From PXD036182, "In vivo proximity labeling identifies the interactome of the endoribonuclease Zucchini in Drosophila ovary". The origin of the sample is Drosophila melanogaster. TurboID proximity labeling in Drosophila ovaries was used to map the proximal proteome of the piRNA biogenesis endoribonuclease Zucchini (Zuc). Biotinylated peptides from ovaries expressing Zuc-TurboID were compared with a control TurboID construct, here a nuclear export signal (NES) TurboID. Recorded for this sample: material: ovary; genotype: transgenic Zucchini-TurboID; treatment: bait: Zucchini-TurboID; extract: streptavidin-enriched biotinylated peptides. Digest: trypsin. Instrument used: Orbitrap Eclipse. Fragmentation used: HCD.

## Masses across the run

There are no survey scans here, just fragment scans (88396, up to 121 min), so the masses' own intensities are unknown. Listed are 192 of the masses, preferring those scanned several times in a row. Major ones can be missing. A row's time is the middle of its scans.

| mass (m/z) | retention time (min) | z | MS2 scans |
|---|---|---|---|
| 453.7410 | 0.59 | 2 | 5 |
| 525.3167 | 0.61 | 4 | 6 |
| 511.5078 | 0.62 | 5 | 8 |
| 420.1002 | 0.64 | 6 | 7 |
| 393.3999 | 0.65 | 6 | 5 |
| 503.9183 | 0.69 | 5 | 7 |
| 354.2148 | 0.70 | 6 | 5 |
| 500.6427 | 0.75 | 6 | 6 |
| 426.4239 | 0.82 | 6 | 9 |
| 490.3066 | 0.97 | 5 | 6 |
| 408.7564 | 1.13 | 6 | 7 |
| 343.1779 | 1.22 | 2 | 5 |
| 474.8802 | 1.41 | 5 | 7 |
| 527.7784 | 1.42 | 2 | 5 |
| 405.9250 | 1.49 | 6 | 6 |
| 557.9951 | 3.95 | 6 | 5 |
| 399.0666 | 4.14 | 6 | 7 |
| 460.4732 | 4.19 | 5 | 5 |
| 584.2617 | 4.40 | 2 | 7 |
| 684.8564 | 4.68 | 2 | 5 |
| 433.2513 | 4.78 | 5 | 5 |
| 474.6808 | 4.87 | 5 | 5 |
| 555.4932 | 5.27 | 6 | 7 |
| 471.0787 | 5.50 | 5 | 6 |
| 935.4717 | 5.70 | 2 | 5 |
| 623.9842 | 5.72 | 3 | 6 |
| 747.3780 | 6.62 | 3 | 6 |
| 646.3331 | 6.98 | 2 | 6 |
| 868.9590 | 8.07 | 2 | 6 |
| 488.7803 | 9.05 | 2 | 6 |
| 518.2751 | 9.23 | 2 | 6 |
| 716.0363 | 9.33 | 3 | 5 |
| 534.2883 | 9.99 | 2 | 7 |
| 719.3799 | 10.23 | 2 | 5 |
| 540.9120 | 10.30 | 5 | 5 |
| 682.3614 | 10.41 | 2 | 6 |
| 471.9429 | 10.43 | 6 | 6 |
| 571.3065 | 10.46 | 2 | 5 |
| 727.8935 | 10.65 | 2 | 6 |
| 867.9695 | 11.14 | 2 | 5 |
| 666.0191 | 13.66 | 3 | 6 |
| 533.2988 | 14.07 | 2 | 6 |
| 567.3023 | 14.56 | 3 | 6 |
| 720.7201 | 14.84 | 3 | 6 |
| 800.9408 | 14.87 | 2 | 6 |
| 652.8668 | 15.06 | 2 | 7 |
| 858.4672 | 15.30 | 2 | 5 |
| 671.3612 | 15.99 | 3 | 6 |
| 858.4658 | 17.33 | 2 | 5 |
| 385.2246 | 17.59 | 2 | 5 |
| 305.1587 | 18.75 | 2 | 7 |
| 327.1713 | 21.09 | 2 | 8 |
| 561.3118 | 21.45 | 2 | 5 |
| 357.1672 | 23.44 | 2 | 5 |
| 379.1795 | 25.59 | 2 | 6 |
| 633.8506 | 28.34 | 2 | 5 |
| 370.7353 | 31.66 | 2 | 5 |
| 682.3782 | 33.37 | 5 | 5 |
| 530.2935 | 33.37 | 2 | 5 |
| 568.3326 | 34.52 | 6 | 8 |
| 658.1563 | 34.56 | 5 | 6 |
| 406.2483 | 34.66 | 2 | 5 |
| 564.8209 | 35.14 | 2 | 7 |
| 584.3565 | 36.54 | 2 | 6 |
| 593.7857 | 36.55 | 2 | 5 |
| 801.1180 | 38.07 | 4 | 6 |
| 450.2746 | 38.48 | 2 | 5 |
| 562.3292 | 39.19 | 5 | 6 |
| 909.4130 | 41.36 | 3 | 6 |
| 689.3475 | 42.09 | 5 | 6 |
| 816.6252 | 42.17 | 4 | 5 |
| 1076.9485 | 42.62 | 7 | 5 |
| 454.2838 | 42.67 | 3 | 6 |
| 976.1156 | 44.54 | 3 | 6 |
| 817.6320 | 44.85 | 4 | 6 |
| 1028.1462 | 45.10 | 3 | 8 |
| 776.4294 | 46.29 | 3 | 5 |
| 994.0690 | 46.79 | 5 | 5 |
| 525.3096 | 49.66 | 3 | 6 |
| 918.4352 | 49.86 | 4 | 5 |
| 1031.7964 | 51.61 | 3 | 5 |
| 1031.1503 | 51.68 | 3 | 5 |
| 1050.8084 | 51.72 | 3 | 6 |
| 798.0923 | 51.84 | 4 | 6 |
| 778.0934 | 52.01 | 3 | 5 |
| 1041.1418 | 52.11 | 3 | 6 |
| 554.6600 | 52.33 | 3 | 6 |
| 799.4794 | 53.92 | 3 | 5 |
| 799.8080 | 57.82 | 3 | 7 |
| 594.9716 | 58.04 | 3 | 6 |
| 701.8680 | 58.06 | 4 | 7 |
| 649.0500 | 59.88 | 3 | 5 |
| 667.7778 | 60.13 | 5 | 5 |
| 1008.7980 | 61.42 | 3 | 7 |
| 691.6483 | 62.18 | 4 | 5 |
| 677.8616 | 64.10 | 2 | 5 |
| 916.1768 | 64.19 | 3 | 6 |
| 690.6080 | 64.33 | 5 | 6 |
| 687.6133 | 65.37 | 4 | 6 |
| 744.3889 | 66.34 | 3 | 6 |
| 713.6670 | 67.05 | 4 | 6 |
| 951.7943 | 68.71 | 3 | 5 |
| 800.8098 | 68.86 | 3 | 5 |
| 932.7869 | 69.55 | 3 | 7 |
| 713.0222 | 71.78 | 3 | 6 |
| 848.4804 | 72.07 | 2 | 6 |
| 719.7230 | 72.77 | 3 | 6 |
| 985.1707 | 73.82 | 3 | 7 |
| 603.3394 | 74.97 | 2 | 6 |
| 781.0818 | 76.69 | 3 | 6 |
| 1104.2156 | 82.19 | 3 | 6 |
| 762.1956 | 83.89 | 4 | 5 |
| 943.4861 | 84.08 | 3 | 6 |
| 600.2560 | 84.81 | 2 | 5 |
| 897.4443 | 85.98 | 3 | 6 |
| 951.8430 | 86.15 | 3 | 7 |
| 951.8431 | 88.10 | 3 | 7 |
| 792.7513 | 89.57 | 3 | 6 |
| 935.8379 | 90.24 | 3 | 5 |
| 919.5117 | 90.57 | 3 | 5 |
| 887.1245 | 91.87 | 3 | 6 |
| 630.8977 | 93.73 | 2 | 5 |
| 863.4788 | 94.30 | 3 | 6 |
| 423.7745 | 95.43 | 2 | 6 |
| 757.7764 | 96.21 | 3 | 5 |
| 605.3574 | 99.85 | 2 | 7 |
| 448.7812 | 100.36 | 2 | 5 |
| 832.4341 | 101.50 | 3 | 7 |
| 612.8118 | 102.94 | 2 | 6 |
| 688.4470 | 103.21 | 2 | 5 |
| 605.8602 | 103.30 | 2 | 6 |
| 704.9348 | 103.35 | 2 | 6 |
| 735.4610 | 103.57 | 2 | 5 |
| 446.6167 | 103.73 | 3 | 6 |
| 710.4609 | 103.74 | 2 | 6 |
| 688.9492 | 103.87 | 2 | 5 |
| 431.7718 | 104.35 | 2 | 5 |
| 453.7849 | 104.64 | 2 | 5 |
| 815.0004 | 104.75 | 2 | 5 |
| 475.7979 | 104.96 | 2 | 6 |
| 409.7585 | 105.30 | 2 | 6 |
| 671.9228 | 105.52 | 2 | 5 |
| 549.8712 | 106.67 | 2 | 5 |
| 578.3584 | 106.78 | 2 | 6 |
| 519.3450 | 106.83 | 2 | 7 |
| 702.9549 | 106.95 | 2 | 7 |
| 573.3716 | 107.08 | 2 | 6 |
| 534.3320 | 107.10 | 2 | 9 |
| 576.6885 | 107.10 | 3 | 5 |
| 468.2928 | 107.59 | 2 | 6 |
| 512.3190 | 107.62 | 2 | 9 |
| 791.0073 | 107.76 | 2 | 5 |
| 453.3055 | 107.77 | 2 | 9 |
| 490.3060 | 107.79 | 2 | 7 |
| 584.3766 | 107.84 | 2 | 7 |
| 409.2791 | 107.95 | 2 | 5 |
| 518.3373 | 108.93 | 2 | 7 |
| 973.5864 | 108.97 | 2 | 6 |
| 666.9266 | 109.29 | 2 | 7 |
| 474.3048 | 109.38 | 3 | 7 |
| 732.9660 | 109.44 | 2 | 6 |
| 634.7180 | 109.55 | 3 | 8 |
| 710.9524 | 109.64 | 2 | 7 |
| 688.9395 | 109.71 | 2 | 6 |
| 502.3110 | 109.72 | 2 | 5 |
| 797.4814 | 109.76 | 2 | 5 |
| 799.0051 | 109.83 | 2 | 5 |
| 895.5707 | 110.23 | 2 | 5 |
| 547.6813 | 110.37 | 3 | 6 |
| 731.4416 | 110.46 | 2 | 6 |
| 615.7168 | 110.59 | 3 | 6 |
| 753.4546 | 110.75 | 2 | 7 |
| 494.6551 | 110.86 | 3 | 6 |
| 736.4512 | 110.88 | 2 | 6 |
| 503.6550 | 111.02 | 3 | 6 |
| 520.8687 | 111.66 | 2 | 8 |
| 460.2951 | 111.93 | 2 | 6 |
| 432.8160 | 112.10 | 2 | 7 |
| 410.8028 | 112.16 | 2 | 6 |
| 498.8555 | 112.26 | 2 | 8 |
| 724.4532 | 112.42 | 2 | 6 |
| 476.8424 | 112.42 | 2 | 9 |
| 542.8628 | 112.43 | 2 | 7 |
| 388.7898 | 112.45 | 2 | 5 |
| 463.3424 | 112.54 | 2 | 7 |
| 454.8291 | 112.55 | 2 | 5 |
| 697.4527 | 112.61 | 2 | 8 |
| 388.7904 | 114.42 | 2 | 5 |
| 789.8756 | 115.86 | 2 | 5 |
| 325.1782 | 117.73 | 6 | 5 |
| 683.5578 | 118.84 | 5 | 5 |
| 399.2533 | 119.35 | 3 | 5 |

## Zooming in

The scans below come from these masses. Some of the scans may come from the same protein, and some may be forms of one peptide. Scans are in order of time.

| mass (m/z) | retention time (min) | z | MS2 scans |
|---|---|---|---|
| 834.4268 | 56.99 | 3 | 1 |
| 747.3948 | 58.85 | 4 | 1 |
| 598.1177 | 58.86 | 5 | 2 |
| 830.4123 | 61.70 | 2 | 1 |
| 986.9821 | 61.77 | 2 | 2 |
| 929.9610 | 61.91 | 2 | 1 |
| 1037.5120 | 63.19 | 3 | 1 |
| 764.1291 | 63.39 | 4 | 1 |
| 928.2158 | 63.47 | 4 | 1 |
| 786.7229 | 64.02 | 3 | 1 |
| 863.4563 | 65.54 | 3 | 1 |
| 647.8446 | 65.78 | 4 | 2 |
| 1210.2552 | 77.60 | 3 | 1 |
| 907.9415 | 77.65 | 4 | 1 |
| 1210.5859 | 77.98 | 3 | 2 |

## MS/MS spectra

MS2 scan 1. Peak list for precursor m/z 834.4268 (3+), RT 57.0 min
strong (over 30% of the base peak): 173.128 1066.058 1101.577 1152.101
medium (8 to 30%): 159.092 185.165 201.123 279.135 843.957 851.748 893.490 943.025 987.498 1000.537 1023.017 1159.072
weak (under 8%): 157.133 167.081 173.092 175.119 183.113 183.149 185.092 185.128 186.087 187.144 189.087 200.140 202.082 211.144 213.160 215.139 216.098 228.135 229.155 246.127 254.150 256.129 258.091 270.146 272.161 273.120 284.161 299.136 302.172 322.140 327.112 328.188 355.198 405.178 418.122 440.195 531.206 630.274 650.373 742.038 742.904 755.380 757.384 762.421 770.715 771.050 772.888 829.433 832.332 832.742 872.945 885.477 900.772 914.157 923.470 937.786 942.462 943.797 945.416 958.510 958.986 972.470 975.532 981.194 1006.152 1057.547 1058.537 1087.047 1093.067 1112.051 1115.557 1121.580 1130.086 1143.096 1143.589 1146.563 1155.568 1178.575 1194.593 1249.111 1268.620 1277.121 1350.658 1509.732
Peak assignments: 157.13 (a_2), 175.12 (y_1), 185.13 (b_2), 186.09 (int GGA), 202.08 (int SGG), 216.10 (int ASG), 254.15 (b_3-18), 272.16 (b_3), 273.12 (int ASGG), 284.16 (int TSL-18), 302.17 (int TSL), 650.37 (y_5), 757.38 (b_10), 772.89 (y_12^2), 829.43 (y_13^2), 872.95 (y_14^2), 923.47 (y_15^2), 958.51 (y_8-17), 958.99 (y_16^2), 975.53 (y_8), 987.50 (y_17^2), 1023.02 (y_18^2), 1058.54 (y_19^2), 1087.05 (y_20^2), 1115.56 (y_21^2), 1121.58 (y_9-17), 1155.57 (b_23-17^2), 1159.07 (y_22^2), 1194.59 (y_23^2)
Putative peptide: LASGGAAGATSLC(cam)FVYPLDFARTR
Estimated probability: 0.99
Close rivals: none found

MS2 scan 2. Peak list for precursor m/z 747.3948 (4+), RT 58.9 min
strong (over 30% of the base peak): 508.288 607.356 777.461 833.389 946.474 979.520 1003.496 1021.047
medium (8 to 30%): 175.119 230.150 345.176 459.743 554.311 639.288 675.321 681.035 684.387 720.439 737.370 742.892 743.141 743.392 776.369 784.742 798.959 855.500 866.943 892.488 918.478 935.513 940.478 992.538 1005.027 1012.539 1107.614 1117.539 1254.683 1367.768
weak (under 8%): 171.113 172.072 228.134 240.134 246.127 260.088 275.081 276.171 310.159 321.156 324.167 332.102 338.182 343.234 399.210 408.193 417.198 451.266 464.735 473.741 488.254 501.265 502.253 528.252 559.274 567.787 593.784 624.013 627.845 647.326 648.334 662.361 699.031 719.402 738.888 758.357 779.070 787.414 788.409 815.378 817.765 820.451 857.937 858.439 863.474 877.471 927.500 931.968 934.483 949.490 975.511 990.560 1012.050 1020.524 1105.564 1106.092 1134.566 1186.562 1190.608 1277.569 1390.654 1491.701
Peak assignments: 171.11 (int GL), 172.07 (int GN), 175.12 (y_1), 228.13 (int GLG), 230.15 (int TK), 260.09 (int SDG), 275.08 (int NC(cam)), 276.17 (int FK), 321.16 (y_2-17), 332.10 (int GNC(cam)), 338.18 (y_2), 343.23 (int LTK), 399.21 (b_4), 408.19 (b_8-18^2), 417.20 (b_8^2), 451.27 (y_3), 464.74 (b_9-18^2), 473.74 (b_9^2), 502.25 (b_10^2), 508.29 (y_4), 528.25 (b_5), 554.31 (y_10^2), 559.27 (b_11^2), 607.36 (y_5), 624.01 (y_16^3), 627.85 (y_11^2), 639.29 (b_12^2), 647.33 (a_6), 675.32 (b_6), 681.04 (y_18^3), 684.39 (y_12^2), 699.03 (b_19^3), 720.44 (y_6), 737.37 (b_20^3), 742.89 (p-18^4), 743.14 (p-17^4), 743.39 (p-17^4 13C), 758.36 (b_7-18), 776.37 (b_7), 777.46 (y_7), 798.96 (y_14^2), 815.38 (b_8-18), 833.39 (b_8), 855.50 (y_15^2), 857.94 (b_16-18^2), 858.44 (b_16-18^2 13C), 866.94 (b_16^2), 892.49 (y_8), 918.48 (a_9), 931.97 (b_17-17^2), 935.51 (y_16^2), 940.48 (b_17^2), 946.47 (b_9), 979.52 (y_9), 992.54 (y_17^2), 1003.50 (b_10), 1012.05 (y_18-18^2), 1012.54 (y_18-17^2), 1021.05 (y_18^2), 1105.56 (b_20^2), 1106.09 (y_20^2), 1107.61 (y_10), 1117.54 (b_11), 1190.61 (b_22^2), 1254.68 (y_11), 1277.57 (b_12), 1367.77 (y_12), 1390.65 (b_13), 1491.70 (b_14)
Putative peptide: GGQREFTGLGNC(cam)LTKIFKSDGIVGLYR
Estimated probability: 0.99
Close rivals: none found

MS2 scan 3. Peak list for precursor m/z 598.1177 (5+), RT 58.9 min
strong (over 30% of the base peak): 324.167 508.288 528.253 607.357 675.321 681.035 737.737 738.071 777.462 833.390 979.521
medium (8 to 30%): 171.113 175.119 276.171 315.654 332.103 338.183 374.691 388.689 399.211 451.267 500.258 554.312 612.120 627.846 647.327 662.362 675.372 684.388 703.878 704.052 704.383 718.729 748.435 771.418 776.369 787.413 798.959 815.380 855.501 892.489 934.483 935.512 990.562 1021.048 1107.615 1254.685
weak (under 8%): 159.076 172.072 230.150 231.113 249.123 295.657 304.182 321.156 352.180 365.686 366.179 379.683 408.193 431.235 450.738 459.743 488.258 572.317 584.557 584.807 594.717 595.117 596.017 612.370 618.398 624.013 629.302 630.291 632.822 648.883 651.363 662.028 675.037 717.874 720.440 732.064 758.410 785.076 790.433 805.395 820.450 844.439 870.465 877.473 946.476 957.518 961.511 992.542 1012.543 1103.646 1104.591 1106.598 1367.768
The same neutral mass as scan 2, in a different charge state and at about the same time. Shared peaks include that scan's y_12^2, y_14^2, y_15^2, y_16^2, y_16^3, y_17^2, y_18^2 and y_18^3.
Peak assignments: 159.08 (int TG), 171.11 (int GL), 172.07 (int GN), 175.12 (y_1), 230.15 (int TK), 231.11 (int FT-18), 249.12 (int FT), 276.17 (int FK), 304.18 (y_5^2), 321.16 (y_2-17), 332.10 (int GNC(cam)), 338.18 (y_2), 379.68 (b_7-18^2), 388.69 (b_7^2), 399.21 (b_4), 408.19 (b_8-18^2), 451.27 (y_3), 500.26 (a_5), 508.29 (y_4), 528.25 (b_5), 554.31 (y_10^2), 594.72 (p-17^5), 607.36 (y_5), 624.01 (y_16^3), 627.85 (y_11^2), 647.33 (a_6), 662.03 (y_17^3), 662.36 (y_17^3 13C), 675.32 (b_6), 681.04 (y_18^3), 684.39 (y_12^2), 718.73 (y_19^3), 720.44 (y_6), 737.74 (y_20^3), 738.07 (y_20^3 13C), 748.44 (y_13^2), 771.42 (y_21^3), 776.37 (b_7), 777.46 (y_7), 798.96 (y_14^2), 805.40 (a_8), 815.38 (b_8-18), 820.45 (y_22^3), 833.39 (b_8), 855.50 (y_15^2), 892.49 (y_8), 935.51 (y_16^2), 946.48 (b_9), 961.51 (y_9-18), 979.52 (y_9), 992.54 (y_17^2), 1012.54 (y_18-17^2), 1021.05 (y_18^2), 1107.62 (y_10), 1254.69 (y_11), 1367.77 (y_12)
Putative peptide: GGQREFTGLGNC(cam)LTKIFKSDGIVGLYR
Estimated probability: 0.99
Close rivals: none found

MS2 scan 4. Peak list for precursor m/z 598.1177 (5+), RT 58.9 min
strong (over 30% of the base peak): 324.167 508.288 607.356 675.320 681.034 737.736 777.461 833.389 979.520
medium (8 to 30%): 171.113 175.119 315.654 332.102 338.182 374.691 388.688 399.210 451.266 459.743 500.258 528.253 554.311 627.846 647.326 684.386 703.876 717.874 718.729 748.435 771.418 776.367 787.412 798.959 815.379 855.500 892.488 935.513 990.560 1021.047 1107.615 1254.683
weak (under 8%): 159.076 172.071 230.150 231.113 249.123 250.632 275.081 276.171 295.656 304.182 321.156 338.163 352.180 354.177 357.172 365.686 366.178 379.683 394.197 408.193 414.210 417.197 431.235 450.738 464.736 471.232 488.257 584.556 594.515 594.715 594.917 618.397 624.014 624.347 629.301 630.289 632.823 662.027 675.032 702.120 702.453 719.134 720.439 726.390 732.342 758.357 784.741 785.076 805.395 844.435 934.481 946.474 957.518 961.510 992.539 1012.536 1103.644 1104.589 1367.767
The same precursor as scan 3 and at about the same time. Shared peaks include scan 3's y_16^3, y_17^2, y_17^3, y_18^2, y_18^3, y_19^3, y_20^3 and y_21^3.
Peak assignments: 159.08 (int TG), 171.11 (int GL), 172.07 (int GN), 175.12 (y_1), 230.15 (int TK), 231.11 (int FT-18), 249.12 (int FT), 275.08 (int NC(cam)), 276.17 (int FK), 304.18 (y_5^2), 321.16 (y_2-17), 332.10 (int GNC(cam)), 338.16 (b_6^2), 338.18 (y_2), 379.68 (b_7-18^2), 388.69 (b_7^2), 399.21 (b_4), 408.19 (b_8-18^2), 414.21 (int QRE), 417.20 (b_8^2), 451.27 (y_3), 464.74 (b_9-18^2), 471.23 (int GQRE), 500.26 (a_5), 508.29 (y_4), 528.25 (b_5), 554.31 (y_10^2), 594.52 (p-18^5), 594.72 (p-17^5), 594.92 (p-17^5 13C), 607.36 (y_5), 624.01 (y_16^3), 624.35 (y_16^3 13C), 627.85 (y_11^2), 630.29 (b_12-18^2), 647.33 (a_6), 662.03 (y_17^3), 675.32 (b_6), 681.03 (y_18^3), 684.39 (y_12^2), 718.73 (y_19^3), 720.44 (y_6), 737.74 (y_20^3), 748.44 (y_13^2), 758.36 (b_7-18), 771.42 (y_21^3), 776.37 (b_7), 777.46 (y_7), 798.96 (y_14^2), 805.40 (a_8), 815.38 (b_8-18), 833.39 (b_8), 855.50 (y_15^2), 892.49 (y_8), 935.51 (y_16^2), 946.47 (b_9), 961.51 (y_9-18), 979.52 (y_9), 992.54 (y_17^2), 1012.54 (y_18-17^2), 1021.05 (y_18^2), 1107.62 (y_10), 1254.68 (y_11), 1367.77 (y_12)
Putative peptide: GGQREFTGLGNC(cam)LTKIFKSDGIVGLYR
Estimated probability: 0.99
Close rivals: none found

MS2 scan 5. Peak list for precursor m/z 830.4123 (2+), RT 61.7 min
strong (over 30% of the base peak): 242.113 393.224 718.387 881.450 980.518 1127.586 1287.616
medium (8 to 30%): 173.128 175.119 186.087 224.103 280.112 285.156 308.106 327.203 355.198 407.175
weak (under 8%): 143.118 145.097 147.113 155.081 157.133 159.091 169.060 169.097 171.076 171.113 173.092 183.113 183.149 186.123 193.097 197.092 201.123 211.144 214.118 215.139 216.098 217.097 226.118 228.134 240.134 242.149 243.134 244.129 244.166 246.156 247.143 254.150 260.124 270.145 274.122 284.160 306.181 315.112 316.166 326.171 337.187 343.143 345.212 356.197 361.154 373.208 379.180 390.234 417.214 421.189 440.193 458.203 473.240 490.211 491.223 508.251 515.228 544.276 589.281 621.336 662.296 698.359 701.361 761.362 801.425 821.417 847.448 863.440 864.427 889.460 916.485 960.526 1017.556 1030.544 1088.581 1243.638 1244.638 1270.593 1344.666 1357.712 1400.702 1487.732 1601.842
Peak assignments: 145.10 (a_2), 155.08 (b_2-18), 173.09 (b_2), 173.13 (int SL-28), 175.12 (y_1), 183.11 (int SL-18), 183.15 (int PL-28), 201.12 (int SL), 211.14 (int PL), 242.11 (b_3-18), 246.16 (y_2), 247.14 (int FV), 260.12 (b_3), 274.12 (int LC(cam)), 280.11 (int C(cam)F-28), 308.11 (int C(cam)F), 326.17 (int PLD), 343.14 (int SLC(cam)-18), 345.21 (a_4), 355.20 (b_4-18), 361.15 (int SLC(cam)), 373.21 (b_4), 393.22 (y_3), 407.18 (int C(cam)FV), 421.19 (int LC(cam)F), 473.24 (int PLDF), 491.22 (y_4-17), 508.25 (y_4), 515.23 (b_5-18), 544.28 (int PLDFA), 621.34 (y_5), 662.30 (b_6-18), 701.36 (y_6-17), 718.39 (y_6), 761.36 (b_7-18), 863.44 (y_7-18), 864.43 (y_7-17), 881.45 (y_7), 980.52 (y_8), 1127.59 (y_9), 1270.59 (y_10-17), 1287.62 (y_10), 1400.70 (y_11), 1487.73 (y_12)
Putative peptide: ATSLC(cam)FVYPLDFAR
Estimated probability: 0.99
Close rivals: none found

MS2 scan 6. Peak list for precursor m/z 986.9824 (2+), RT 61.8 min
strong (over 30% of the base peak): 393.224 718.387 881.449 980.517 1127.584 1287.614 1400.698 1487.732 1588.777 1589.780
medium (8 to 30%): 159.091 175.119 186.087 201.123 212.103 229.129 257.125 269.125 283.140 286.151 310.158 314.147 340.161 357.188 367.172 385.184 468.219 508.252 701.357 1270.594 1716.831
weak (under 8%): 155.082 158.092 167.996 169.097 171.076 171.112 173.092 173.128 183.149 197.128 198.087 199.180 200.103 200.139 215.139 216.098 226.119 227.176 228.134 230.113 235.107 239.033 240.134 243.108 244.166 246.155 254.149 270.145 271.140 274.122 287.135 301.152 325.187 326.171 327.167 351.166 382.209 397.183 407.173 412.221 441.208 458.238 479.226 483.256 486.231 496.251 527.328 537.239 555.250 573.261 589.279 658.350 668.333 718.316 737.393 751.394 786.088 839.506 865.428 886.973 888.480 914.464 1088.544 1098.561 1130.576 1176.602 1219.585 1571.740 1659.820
Relative to scan 5, this peptide measures about 313.14 Da heavier. The peaks in common include scan 5's y_4, y_6, y_7, y_8, y_9, y_10, y_11 and y_12. Shifted by that mass: that scan's b_2 to 486.23 (b_7 here), b_3 to 573.26 (b_8 here).
Peak assignments: 155.08 (int AT-18), 158.09 (a_3), 173.09 (int AT), 173.13 (int SL-28), 175.12 (y_1), 186.09 (b_3), 200.10 (int GAA), 201.12 (int SL), 212.10 (int GAT-18), 229.13 (y_2-17), 230.11 (int GAT), 246.16 (y_2), 257.13 (b_4), 271.14 (int AAGA), 274.12 (int LC(cam)), 286.15 (a_5), 301.15 (int AGAT), 314.15 (b_5), 326.17 (int PLD), 357.19 (a_6), 367.17 (b_6-18), 385.18 (b_6), 393.22 (y_3), 407.17 (int C(cam)FV), 458.24 (a_7), 468.22 (b_7-18), 486.23 (b_7), 508.25 (y_4), 555.25 (b_8-18), 573.26 (b_8), 668.33 (b_9-18), 701.36 (y_6-17), 718.39 (y_6), 881.45 (y_7), 980.52 (y_8), 1127.58 (y_9), 1270.59 (y_10-17), 1287.61 (y_10), 1400.70 (y_11), 1487.73 (y_12), 1571.74 (y_13-17), 1588.78 (y_13), 1589.78 (y_13 13C), 1659.82 (y_14), 1716.83 (y_15)
Putative peptide: GGAAGATSLC(cam)FVYPLDFAR
Estimated probability: 0.99
Close rivals: none found

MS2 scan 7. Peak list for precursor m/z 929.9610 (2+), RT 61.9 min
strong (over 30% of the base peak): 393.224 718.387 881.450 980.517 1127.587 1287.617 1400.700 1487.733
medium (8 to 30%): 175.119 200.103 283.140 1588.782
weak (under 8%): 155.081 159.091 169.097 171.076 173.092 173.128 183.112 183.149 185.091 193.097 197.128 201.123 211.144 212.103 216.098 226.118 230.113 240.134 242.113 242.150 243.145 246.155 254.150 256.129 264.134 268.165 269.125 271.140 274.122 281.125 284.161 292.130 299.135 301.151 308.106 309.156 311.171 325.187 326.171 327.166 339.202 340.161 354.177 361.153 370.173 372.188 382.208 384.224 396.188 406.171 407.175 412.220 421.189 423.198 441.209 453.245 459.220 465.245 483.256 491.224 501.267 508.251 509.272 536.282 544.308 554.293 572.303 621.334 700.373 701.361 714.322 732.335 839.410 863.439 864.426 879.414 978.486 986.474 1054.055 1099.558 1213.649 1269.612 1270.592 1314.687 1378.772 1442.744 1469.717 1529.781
Against scan 6, this peptide measures about 114.04 Da lighter. The peaks in common include scan 6's y_6, y_7, y_8, y_9, y_10, y_11, y_12 and y_13. Moved by the same mass: that scan's b_5 to 200.10 (b_3 here), b_6 to 271.14 (b_4 here), b_7 to 372.19 (b_5 here), b_8 to 459.22 (b_6 here).
Peak assignments: 155.08 (int AT-18), 173.09 (int AT), 173.13 (int SL-28), 175.12 (y_1), 183.11 (int SL-18), 183.15 (int PL-28), 200.10 (b_3), 201.12 (int SL), 211.14 (int PL), 212.10 (int GAT-18), 230.11 (int GAT), 243.15 (a_4), 246.16 (y_2), 271.14 (b_4), 274.12 (int LC(cam)), 301.15 (int AGAT), 308.11 (int C(cam)F), 326.17 (int PLD), 354.18 (b_5-18), 361.15 (int SLC(cam)), 372.19 (b_5), 393.22 (y_3), 407.18 (int C(cam)FV), 421.19 (int LC(cam)F), 441.21 (b_6-18), 459.22 (b_6), 491.22 (y_4-17), 508.25 (y_4), 544.31 (a_7), 554.29 (b_7-18), 572.30 (b_7), 621.33 (y_5), 700.37 (y_6-18), 701.36 (y_6-17), 714.32 (b_8-18), 718.39 (y_6), 732.34 (b_8), 863.44 (y_7-18), 864.43 (y_7-17), 881.45 (y_7), 980.52 (y_8), 1127.59 (y_9), 1269.61 (y_10-18), 1270.59 (y_10-17), 1287.62 (y_10), 1400.70 (y_11), 1469.72 (y_12-18), 1487.73 (y_12), 1588.78 (y_13)
Putative peptide: AAGATSLC(cam)FVYPLDFAR
Estimated probability: 0.99
Close rivals: none found

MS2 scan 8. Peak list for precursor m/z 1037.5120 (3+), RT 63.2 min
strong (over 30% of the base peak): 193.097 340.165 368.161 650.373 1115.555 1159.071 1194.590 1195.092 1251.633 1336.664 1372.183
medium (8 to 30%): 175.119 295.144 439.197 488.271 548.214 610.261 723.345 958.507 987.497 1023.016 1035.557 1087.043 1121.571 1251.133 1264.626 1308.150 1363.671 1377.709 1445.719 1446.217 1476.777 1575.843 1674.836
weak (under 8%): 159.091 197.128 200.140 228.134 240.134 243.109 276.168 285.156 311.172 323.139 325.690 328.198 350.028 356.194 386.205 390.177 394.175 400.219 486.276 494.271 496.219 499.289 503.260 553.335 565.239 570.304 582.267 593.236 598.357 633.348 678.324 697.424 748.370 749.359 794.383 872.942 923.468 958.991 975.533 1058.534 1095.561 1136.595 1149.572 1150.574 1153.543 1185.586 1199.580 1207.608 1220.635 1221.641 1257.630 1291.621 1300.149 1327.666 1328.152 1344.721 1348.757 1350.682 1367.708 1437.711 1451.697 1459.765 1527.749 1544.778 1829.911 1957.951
Against scan 1, this peptide measures about 609.26 Da heavier. Shared peaks include scan 1's y_16^2, y_17^2, y_18^2, y_19^2, y_20^2, y_21^2, y_22^2 and y_23^2. Moved by the same mass: scan 1's b_2 to 794.38 (b_7 here).
Peak assignments: 175.12 (y_1), 193.10 (a_1), 200.14 (int NL-28), 228.13 (int NL), 243.11 (int AGN), 276.17 (y_2), 285.16 (int GNL), 325.69 (y_5^2), 340.17 (a_2), 356.19 (int AGNL), 368.16 (b_2), 386.21 (int NLAS), 390.18 (int FAGN), 439.20 (b_3), 486.28 (y_4-17), 488.27 (y_8^2), 496.22 (b_4), 582.27 (a_5), 593.24 (b_5-17), 610.26 (b_5), 633.35 (y_5-17), 650.37 (y_5), 723.35 (b_6), 748.37 (y_6-17), 794.38 (b_7), 872.94 (y_14^2), 923.47 (y_15^2), 958.51 (y_8-17), 958.99 (y_16^2), 975.53 (y_8), 987.50 (y_17^2), 1023.02 (y_18^2), 1058.53 (y_19^2), 1087.04 (y_20^2), 1115.56 (y_21^2), 1121.57 (y_9-17), 1159.07 (y_22^2), 1185.59 (y_23-18^2), 1194.59 (y_23^2), 1195.09 (y_23^2 13C), 1220.64 (y_10-17), 1221.64 (y_10-17 13C), 1251.13 (y_24^2), 1251.63 (y_24^2 13C), 1308.15 (y_25^2), 1327.67 (y_26-18^2), 1328.15 (y_26-17^2), 1336.66 (y_26^2), 1363.67 (y_27-17^2), 1367.71 (y_11-17), 1372.18 (y_27^2), 1445.72 (y_28^2), 1446.22 (y_28^2 13C), 1527.75 (y_12-17), 1544.78 (y_12)
Putative peptide: (cam)-YFAGNLASGGAAGATSLC(cam)FVYPLDFARTR
Estimated probability: 0.85
Close rivals: none found

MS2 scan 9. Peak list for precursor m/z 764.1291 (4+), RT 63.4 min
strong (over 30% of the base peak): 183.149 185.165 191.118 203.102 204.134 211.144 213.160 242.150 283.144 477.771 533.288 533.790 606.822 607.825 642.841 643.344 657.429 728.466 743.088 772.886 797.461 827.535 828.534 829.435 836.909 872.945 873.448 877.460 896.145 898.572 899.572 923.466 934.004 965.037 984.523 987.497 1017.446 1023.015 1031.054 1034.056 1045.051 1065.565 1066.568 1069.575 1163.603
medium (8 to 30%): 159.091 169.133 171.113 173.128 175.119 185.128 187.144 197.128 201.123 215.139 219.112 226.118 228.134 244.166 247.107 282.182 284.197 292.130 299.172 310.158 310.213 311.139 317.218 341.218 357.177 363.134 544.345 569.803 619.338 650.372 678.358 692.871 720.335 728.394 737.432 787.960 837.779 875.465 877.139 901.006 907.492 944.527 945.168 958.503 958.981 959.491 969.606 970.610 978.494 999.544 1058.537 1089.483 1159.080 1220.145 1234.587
Compared with scan 8, this peptide measures about 57.03 Da lighter. Shared peaks include scan 8's y_5, y_14^2, y_15^2, y_16^2, y_17^2, y_18^2, y_19^2 and y_22^2. Shifted by that mass: scan 8's b_2 to 311.14.
Peak assignments: 175.12 (y_1), 283.14 (a_2), 311.14 (b_2), 569.80 (y_9^2), 619.34 (y_10^2), 650.37 (y_5), 692.87 (y_11^2), 720.34 (b_7-17), 772.89 (y_12^2), 829.44 (y_13^2), 872.95 (y_14^2), 873.45 (y_14^2 13C), 923.47 (y_15^2), 958.50 (y_8-17), 958.98 (y_16^2), 959.49 (y_16^2 13C), 978.49 (y_17-18^2), 987.50 (y_17^2), 1023.02 (y_18^2), 1058.54 (y_19^2), 1159.08 (y_22^2)
Putative peptide: YFAGNLASGGAAGATSLC(cam)FVYPLDFARTR
Estimated probability: 0.99
Close rivals: none found

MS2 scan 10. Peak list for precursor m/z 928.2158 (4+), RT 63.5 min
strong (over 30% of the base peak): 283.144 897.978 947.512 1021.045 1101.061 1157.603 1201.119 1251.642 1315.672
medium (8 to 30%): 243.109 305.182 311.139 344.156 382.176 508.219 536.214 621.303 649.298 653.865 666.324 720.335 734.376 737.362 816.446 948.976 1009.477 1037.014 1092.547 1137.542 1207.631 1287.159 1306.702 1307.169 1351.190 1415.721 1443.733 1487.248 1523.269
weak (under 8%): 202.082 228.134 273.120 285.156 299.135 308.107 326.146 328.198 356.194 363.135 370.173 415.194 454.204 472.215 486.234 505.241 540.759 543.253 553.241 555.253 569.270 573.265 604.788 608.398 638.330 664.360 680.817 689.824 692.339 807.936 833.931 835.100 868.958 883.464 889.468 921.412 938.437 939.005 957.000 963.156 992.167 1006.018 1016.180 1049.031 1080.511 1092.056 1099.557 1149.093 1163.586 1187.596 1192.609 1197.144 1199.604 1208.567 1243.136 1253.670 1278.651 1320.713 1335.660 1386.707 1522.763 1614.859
Compared with scan 9, the neutral mass is about 656.35 Da heavier. Shared peaks include that scan's b_2. Shifted by that mass, divided by the ion's charge: that scan's y_9^2 to 897.98 (y_16^2 here), y_10^2 to 947.51 (y_17^2 here), y_11^2 to 1021.05 (y_18^2 here), y_12^2 to 1101.06 (y_19^2 here), y_13^2 to 1157.60 (y_20^2 here).
Peak assignments: 202.08 (int SGG), 228.13 (int NL), 243.11 (int AGN), 273.12 (int ASGG), 283.14 (a_2), 285.16 (int GNL), 305.18 (y_3), 308.11 (int C(cam)F), 311.14 (b_2), 356.19 (int AGNL), 382.18 (b_3), 508.22 (int SLC(cam)F), 536.21 (b_5-17), 553.24 (b_5), 638.33 (a_6), 649.30 (b_6-17), 653.87 (y_12^2), 666.32 (b_6), 720.34 (b_7-17), 734.38 (y_19^3), 737.36 (b_7), 807.94 (y_15-17^2), 816.45 (y_15^2), 889.47 (y_16-17^2), 897.98 (y_16^2), 921.41 (b_10-17), 938.44 (b_10), 939.01 (y_17-17^2), 947.51 (y_17^2), 1009.48 (b_11), 1021.05 (y_18^2), 1080.51 (b_12), 1092.06 (y_19-18^2), 1092.55 (y_19-17^2), 1101.06 (y_19^2), 1137.54 (b_13), 1149.09 (y_20-17^2), 1157.60 (y_20^2), 1192.61 (y_21-17^2), 1201.12 (y_21^2), 1208.57 (b_14), 1243.14 (y_22-17^2), 1251.64 (y_22^2), 1278.65 (y_23-17^2), 1287.16 (y_23^2), 1307.17 (y_24-17^2), 1315.67 (y_24^2), 1351.19 (y_25^2), 1386.71 (y_26^2), 1443.73 (y_28^2), 1487.25 (y_29^2), 1522.76 (y_30^2), 1523.27 (y_30^2 13C), 1614.86 (y_15-17)
Putative peptide: YFAGNLASGGAAGATSLC(cam)FVYPLDFARTRLAADTGK
Estimated probability: 0.99
Close rivals: none found

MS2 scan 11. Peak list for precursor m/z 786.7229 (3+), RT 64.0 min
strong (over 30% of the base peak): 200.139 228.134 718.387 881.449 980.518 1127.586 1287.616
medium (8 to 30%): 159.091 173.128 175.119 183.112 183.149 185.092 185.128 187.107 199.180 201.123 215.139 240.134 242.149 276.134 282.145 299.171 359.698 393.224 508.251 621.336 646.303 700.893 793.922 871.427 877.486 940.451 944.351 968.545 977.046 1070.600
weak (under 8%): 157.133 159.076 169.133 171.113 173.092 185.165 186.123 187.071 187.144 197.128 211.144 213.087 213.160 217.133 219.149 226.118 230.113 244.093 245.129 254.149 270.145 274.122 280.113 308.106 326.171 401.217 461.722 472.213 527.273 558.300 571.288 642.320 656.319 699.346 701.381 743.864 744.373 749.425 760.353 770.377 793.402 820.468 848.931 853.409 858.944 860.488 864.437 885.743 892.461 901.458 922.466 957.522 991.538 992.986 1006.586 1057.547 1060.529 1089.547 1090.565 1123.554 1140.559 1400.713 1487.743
Relative to scan 6, this peptide measures about 385.20 Da heavier. Shared peaks include scan 6's y_4, y_6, y_7, y_8, y_9, y_10, y_11 and y_12. Moved by the same mass: scan 6's b_3 to 571.29 (b_7 here), b_4 to 642.32 (b_8 here), b_5 to 699.35 (b_9 here), b_6 to 770.38 (b_10 here), b_7 to 871.43 (b_11 here).
Peak assignments: 157.13 (int LA-28), 159.08 (int AS), 173.09 (int AT), 173.13 (int SL-28), 175.12 (y_1), 183.11 (int SL-18), 183.15 (int PL-28), 185.13 (int LA), 200.14 (a_2), 201.12 (int SL), 211.14 (int PL), 228.13 (b_2), 230.11 (int GAT), 274.12 (int LC(cam)), 280.11 (int C(cam)F-28), 282.15 (b_3-17), 299.17 (b_3), 308.11 (int C(cam)F), 326.17 (int PLD), 359.70 (y_6^2), 393.22 (y_3), 508.25 (y_4), 571.29 (b_7), 621.34 (y_5), 642.32 (b_8), 699.35 (b_9), 718.39 (y_6), 744.37 (y_12^2), 770.38 (b_10), 853.41 (b_11-18), 871.43 (b_11), 881.45 (y_7), 940.45 (b_12-18), 980.52 (y_8), 1127.59 (y_9), 1287.62 (y_10), 1400.71 (y_11), 1487.74 (y_12)
Putative peptide: NLASGGAAGATSLC(cam)FVYPLDFAR
Estimated probability: 0.99
Close rivals: none found

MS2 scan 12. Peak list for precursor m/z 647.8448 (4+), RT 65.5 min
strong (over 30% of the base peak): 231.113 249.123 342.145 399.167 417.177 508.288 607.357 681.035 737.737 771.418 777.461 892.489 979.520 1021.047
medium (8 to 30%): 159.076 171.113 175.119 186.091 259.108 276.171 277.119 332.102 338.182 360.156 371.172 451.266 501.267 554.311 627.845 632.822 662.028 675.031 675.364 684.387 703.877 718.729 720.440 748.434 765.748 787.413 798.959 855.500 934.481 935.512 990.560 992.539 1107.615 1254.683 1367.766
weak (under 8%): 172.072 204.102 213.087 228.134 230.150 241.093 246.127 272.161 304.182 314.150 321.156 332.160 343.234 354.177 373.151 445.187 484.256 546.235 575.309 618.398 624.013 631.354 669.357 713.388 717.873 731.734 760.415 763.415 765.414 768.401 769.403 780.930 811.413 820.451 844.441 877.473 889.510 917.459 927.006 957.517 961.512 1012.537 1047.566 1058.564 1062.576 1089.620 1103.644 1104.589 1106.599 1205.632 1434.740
Against scan 2, the neutral mass is about 398.20 Da lighter. The peaks in common include that scan's y_12^2, y_14^2, y_15^2, y_16^2, y_16^3, y_17^2, y_18^2 and y_18^3. Moved by the same mass: that scan's b_6 to 277.12 (b_2 here).
Peak assignments: 159.08 (int TG), 171.11 (int GL), 172.07 (int GN), 175.12 (y_1), 228.13 (int GLG), 230.15 (int TK), 249.12 (a_2), 259.11 (b_2-18), 272.16 (int TGL), 276.17 (int FK), 277.12 (b_2), 304.18 (y_5^2), 321.16 (y_2-17), 332.10 (int GNC(cam)), 338.18 (y_2), 343.23 (int LTK), 360.16 (b_3-18), 417.18 (b_4-18), 445.19 (int LGNC(cam)), 451.27 (y_3), 508.29 (y_4), 554.31 (y_10^2), 607.36 (y_5), 624.01 (y_16^3), 627.85 (y_11^2), 662.03 (y_17^3), 681.04 (y_18^3), 684.39 (y_12^2), 718.73 (y_19^3), 720.44 (y_6), 737.74 (y_20^3), 748.43 (y_13^2), 771.42 (y_21^3), 777.46 (y_7), 798.96 (y_14^2), 855.50 (y_15^2), 892.49 (y_8), 927.01 (y_16-17^2), 935.51 (y_16^2), 961.51 (y_9-18), 979.52 (y_9), 992.54 (y_17^2), 1012.54 (y_18-17^2), 1021.05 (y_18^2), 1107.62 (y_10), 1254.68 (y_11), 1367.77 (y_12)
Putative peptide: EFTGLGNC(cam)LTKIFKSDGIVGLYR
Estimated probability: 0.99
Close rivals: none found

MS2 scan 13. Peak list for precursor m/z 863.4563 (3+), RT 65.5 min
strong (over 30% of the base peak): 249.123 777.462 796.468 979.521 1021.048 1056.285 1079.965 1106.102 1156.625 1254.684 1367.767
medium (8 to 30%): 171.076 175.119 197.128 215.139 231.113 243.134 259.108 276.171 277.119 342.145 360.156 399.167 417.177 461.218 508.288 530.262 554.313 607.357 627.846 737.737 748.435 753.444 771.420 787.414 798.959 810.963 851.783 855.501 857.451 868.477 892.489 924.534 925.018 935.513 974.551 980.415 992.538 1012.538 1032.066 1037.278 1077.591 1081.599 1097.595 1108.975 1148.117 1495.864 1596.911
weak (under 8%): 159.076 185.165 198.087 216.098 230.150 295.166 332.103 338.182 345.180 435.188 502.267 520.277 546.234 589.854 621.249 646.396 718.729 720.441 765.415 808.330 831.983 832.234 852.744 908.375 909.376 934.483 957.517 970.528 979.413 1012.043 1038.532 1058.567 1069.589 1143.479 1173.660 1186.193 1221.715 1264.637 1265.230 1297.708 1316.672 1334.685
Same neutral mass as scan 12, at another charge and at about the same time. Shared peaks include that scan's y_13^2, y_14^2, y_15^2, y_16^2, y_17^2, y_18^2, y_20^3 and y_21^3.
Peak assignments: 159.08 (int TG), 175.12 (y_1), 197.13 (int LT-18), 215.14 (int LT), 230.15 (int TK), 249.12 (a_2), 259.11 (b_2-18), 276.17 (int FK), 277.12 (b_2), 332.10 (int GNC(cam)), 338.18 (y_2), 360.16 (b_3-18), 417.18 (b_4-18), 435.19 (b_4), 508.29 (y_4), 530.26 (b_5-18), 554.31 (y_10^2), 607.36 (y_5), 627.85 (y_11^2), 720.44 (y_6), 737.74 (y_20^3), 748.44 (y_13^2), 771.42 (y_21^3), 777.46 (y_7), 798.96 (y_14^2), 855.50 (y_15^2), 857.45 (p-18^3), 892.49 (y_8), 935.51 (y_16^2), 979.52 (y_9), 992.54 (y_17^2), 1012.04 (y_18-18^2), 1012.54 (y_18-17^2), 1021.05 (y_18^2), 1077.59 (y_19^2), 1097.60 (y_20-17^2), 1106.10 (y_20^2), 1148.12 (y_21-17^2), 1156.63 (y_21^2), 1254.68 (y_11), 1316.67 (b_12-18), 1334.69 (b_12), 1367.77 (y_12), 1495.86 (y_13), 1596.91 (y_14)
Putative peptide: EFTGLGNC(cam)LTKIFKSDGIVGLYR
Estimated probability: 0.99
Close rivals: none found
Probably co-isolated: IEAADDKLIVLDFYATWC(cam)GPC(cam)K, 3+, precursor 862.42. Ions: 243.13 (b_2), 461.22 (y_4), 621.25 (y_5), 908.38 (y_7), 979.41 (y_8)

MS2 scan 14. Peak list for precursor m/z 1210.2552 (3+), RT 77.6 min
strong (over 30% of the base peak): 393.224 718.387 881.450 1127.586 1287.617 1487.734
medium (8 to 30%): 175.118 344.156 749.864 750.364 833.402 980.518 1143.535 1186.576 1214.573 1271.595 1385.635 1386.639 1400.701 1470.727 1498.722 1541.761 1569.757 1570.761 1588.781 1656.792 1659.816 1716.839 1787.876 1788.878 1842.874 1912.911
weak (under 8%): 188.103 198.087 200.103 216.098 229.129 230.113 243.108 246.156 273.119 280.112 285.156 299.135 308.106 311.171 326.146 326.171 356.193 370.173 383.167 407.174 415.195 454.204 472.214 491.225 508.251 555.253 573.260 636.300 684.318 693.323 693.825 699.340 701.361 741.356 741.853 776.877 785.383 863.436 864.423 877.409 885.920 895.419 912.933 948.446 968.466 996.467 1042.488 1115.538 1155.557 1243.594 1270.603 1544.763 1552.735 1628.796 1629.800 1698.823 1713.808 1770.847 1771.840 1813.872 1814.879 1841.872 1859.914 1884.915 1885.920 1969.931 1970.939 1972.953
Compared with scan 11, the neutral mass is about 1270.60 Da heavier. The peaks in common include scan 11's y_4, y_6, y_7, y_8, y_9, y_10, y_11 and y_12. Shifted by that mass: that scan's b_2 to 1498.72 (b_12 here), b_3 to 1569.76 (b_13 here), b_7 to 1841.87 (b_17 here), b_8 to 1912.91 (b_18 here), b_9 to 1969.93 (b_19 here).
Peak assignments: 175.12 (y_1), 188.10 (a_2), 198.09 (b_2-18), 200.10 (int GAA), 216.10 (b_2), 229.13 (y_2-17), 230.11 (int TQ), 243.11 (int AGN), 246.16 (y_2), 273.12 (int ASGG), 280.11 (int C(cam)F-28), 285.16 (int GNL), 308.11 (int C(cam)F), 311.17 (y_5^2), 326.15 (b_3-18), 326.17 (int PLD), 344.16 (b_3), 356.19 (int AGNL), 393.22 (y_3), 407.17 (int C(cam)FV), 491.23 (b_4), 508.25 (y_4), 636.30 (b_10^2), 684.32 (b_11-18^2), 693.32 (b_11^2), 693.83 (b_11^2 13C), 701.36 (y_6-17), 718.39 (y_6), 741.36 (b_12-17^2), 741.85 (b_12-17^2 13C), 749.86 (b_12^2), 750.36 (b_12^2 13C), 776.88 (b_13-17^2), 785.38 (b_13^2), 833.40 (b_6), 863.44 (y_7-18), 864.42 (y_7-17), 877.41 (b_16-17^2), 881.45 (y_7), 885.92 (b_16^2), 912.93 (b_17-17^2), 948.45 (b_18-17^2), 968.47 (a_7), 980.52 (y_8), 996.47 (b_7), 1115.54 (a_8), 1127.59 (y_9), 1143.54 (b_8), 1186.58 (a_9), 1214.57 (b_9), 1243.59 (a_10), 1271.60 (b_10), 1287.62 (y_10), 1385.64 (b_11), 1386.64 (b_11 13C), 1400.70 (y_11), 1470.73 (a_12), 1487.73 (y_12), 1498.72 (b_12), 1541.76 (a_13), 1552.74 (b_13-17), 1569.76 (b_13), 1570.76 (y_13-18), 1588.78 (y_13), 1628.80 (a_14), 1629.80 (a_14 13C), 1656.79 (b_14), 1659.82 (y_14), 1698.82 (y_15-18), 1713.81 (b_15), 1716.84 (y_15), 1770.85 (b_16), 1771.84 (b_16 13C), 1787.88 (y_16), 1788.88 (y_16 13C), 1813.87 (a_17), 1814.88 (p^2), 1841.87 (b_17), 1842.87 (b_17 13C), 1884.92 (a_18), 1885.92 (a_18 13C), 1912.91 (b_18), 1969.93 (b_19), 1970.94 (b_19 13C), 1972.95 (y_19)
Putative peptide: NTQFWRYFAGNLASGGAAGATSLC(cam)FVYPLDFAR
Estimated probability: 0.99
Close rivals: none found

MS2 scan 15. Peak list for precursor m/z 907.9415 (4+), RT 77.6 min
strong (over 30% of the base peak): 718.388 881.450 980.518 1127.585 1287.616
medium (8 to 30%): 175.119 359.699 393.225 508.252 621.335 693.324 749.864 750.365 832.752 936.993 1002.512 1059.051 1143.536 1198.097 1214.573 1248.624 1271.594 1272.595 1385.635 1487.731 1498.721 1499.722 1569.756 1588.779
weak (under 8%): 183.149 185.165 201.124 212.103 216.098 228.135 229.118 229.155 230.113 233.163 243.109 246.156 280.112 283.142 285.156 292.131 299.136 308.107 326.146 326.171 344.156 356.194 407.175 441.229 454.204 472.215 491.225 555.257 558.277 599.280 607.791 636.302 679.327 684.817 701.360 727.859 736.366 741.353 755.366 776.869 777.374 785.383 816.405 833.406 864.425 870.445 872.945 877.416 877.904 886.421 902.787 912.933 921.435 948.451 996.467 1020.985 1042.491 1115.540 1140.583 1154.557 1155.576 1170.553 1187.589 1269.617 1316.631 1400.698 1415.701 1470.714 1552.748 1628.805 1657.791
Same neutral mass as scan 14, in a different charge state and at about the same time. The peaks in common include that scan's y_6, y_7, y_8, y_9, y_10, y_11, y_12 and y_13.
Peak assignments: 175.12 (y_1), 201.12 (int SL), 212.10 (int TQ-18), 216.10 (b_2), 228.14 (int NL), 229.12 (int LD), 230.11 (int TQ), 243.11 (int AGN), 246.16 (y_2), 280.11 (int C(cam)F-28), 285.16 (int GNL), 308.11 (int C(cam)F), 326.15 (b_3-18), 326.17 (int PLD), 344.16 (b_3), 356.19 (int AGNL), 359.70 (y_6^2), 393.23 (y_3), 407.18 (int C(cam)FV), 441.23 (y_7^2), 491.23 (b_4), 508.25 (y_4), 599.28 (b_9-17^2), 607.79 (b_9^2), 621.34 (y_5), 636.30 (b_10^2), 693.32 (b_11^2), 701.36 (y_6-17), 718.39 (y_6), 741.35 (b_12-17^2), 749.86 (b_12^2), 750.37 (b_12^2 13C), 776.87 (b_13-17^2), 777.37 (b_13-17^2 13C), 785.38 (b_13^2), 833.41 (b_6), 864.43 (y_7-17), 881.45 (y_7), 912.93 (b_17-17^2), 921.44 (b_17^2), 948.45 (b_18-17^2), 980.52 (y_8), 996.47 (b_7), 1020.99 (b_20^2), 1115.54 (a_8), 1127.59 (y_9), 1143.54 (b_8), 1214.57 (b_9), 1269.62 (y_10-18), 1271.59 (b_10), 1272.60 (b_10 13C), 1287.62 (y_10), 1385.64 (b_11), 1400.70 (y_11), 1470.71 (y_12-17), 1487.73 (y_12), 1498.72 (b_12), 1499.72 (b_12 13C), 1569.76 (b_13), 1588.78 (y_13)
Putative peptide: NTQFWRYFAGNLASGGAAGATSLC(cam)FVYPLDFAR
Estimated probability: 0.99
Close rivals: none found

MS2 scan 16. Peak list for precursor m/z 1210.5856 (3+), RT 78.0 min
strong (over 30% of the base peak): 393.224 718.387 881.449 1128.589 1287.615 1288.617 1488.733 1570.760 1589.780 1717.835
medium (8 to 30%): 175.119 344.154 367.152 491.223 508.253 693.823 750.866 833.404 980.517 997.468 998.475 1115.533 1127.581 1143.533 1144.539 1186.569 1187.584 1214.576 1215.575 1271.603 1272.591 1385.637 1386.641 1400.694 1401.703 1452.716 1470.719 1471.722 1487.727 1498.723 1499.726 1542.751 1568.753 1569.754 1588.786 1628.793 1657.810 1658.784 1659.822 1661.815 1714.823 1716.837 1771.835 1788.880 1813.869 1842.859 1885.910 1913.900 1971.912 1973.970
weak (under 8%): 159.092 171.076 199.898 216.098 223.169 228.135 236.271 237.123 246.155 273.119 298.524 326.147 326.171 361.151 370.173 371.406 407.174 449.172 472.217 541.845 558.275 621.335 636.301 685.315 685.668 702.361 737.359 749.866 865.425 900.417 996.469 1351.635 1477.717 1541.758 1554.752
Peak assignments: 159.09 (imm(W)), 175.12 (y_1), 216.10 (b_2), 228.14 (int NL), 246.16 (y_2), 273.12 (int ASGG), 326.15 (b_3-18), 326.17 (int PLD), 344.15 (b_3), 361.15 (int SLC(cam)), 393.22 (y_3), 407.17 (int C(cam)FV), 491.22 (b_4), 508.25 (y_4), 621.34 (y_5), 636.30 (b_10^2), 718.39 (y_6), 749.87 (b_12^2), 833.40 (b_6), 881.45 (y_7), 980.52 (y_8), 996.47 (b_7), 997.47 (b_7 13C), 998.48 (b_7 13C2), 1115.53 (a_8), 1127.58 (y_9), 1128.59 (y_9 13C), 1143.53 (b_8), 1144.54 (b_8 13C), 1186.57 (a_9), 1214.58 (b_9), 1215.58 (b_9 13C), 1271.60 (b_10), 1287.62 (y_10), 1288.62 (y_10 13C), 1385.64 (b_11), 1386.64 (b_11 13C), 1400.69 (y_11), 1401.70 (y_11 13C), 1470.72 (y_12-17), 1471.72 (y_12-17 13C), 1487.73 (y_12), 1488.73 (y_12 13C), 1498.72 (b_12), 1499.73 (b_12 13C), 1541.76 (a_13), 1542.75 (a_13 13C), 1569.75 (b_13), 1570.76 (y_13-18), 1588.79 (y_13), 1589.78 (y_13 13C), 1659.82 (y_14), 1716.84 (y_15), 1717.84 (y_15 13C)
Putative peptide: NTQFWRYFAGNLASGGAAGATSLC(cam)FVYPLDFAR picked at isotope +1
Estimated probability: 0.80
Close rivals: none found

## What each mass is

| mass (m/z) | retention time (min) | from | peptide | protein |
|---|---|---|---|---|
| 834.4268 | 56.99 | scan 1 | LASGGAAGATSLC(cam)FVYPLDFARTR | sesB |
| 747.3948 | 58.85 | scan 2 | GGQREFTGLGNC(cam)LTKIFKSDGIVGLYR | sesB |
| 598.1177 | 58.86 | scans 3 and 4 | GGQREFTGLGNC(cam)LTKIFKSDGIVGLYR | sesB |
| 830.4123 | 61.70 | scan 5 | ATSLC(cam)FVYPLDFAR | sesB |
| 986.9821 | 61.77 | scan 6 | GGAAGATSLC(cam)FVYPLDFAR | sesB |
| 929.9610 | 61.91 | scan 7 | AAGATSLC(cam)FVYPLDFAR | sesB |
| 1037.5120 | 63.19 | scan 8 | (cam)-YFAGNLASGGAAGATSLC(cam)FVYPLDFARTR | sesB |
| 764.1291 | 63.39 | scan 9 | YFAGNLASGGAAGATSLC(cam)FVYPLDFARTR | sesB |
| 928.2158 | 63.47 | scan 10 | YFAGNLASGGAAGATSLC(cam)FVYPLDFARTRLAADTGK | sesB |
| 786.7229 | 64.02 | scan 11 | NLASGGAAGATSLC(cam)FVYPLDFAR | sesB |
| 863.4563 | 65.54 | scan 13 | EFTGLGNC(cam)LTKIFKSDGIVGLYR | sesB |
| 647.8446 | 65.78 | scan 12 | EFTGLGNC(cam)LTKIFKSDGIVGLYR | sesB |
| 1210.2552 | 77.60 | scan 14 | NTQFWRYFAGNLASGGAAGATSLC(cam)FVYPLDFAR | sesB |
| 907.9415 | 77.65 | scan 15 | NTQFWRYFAGNLASGGAAGATSLC(cam)FVYPLDFAR | sesB |
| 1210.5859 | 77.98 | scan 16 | NTQFWRYFAGNLASGGAAGATSLC(cam)FVYPLDFAR picked at isotope +1 (uncertain) | sesB, if the peptide is right |

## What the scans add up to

- Scans 1, 2, 3, 4, 5, 6, 7, 8, 9, 10, 11, 12, 13, 14 and 15: 10 peptides of ADP,ATP carrier protein (sesB, Q26365). These scans cover residues 121-189 of its 312 residues. Scan 16 may belong here too.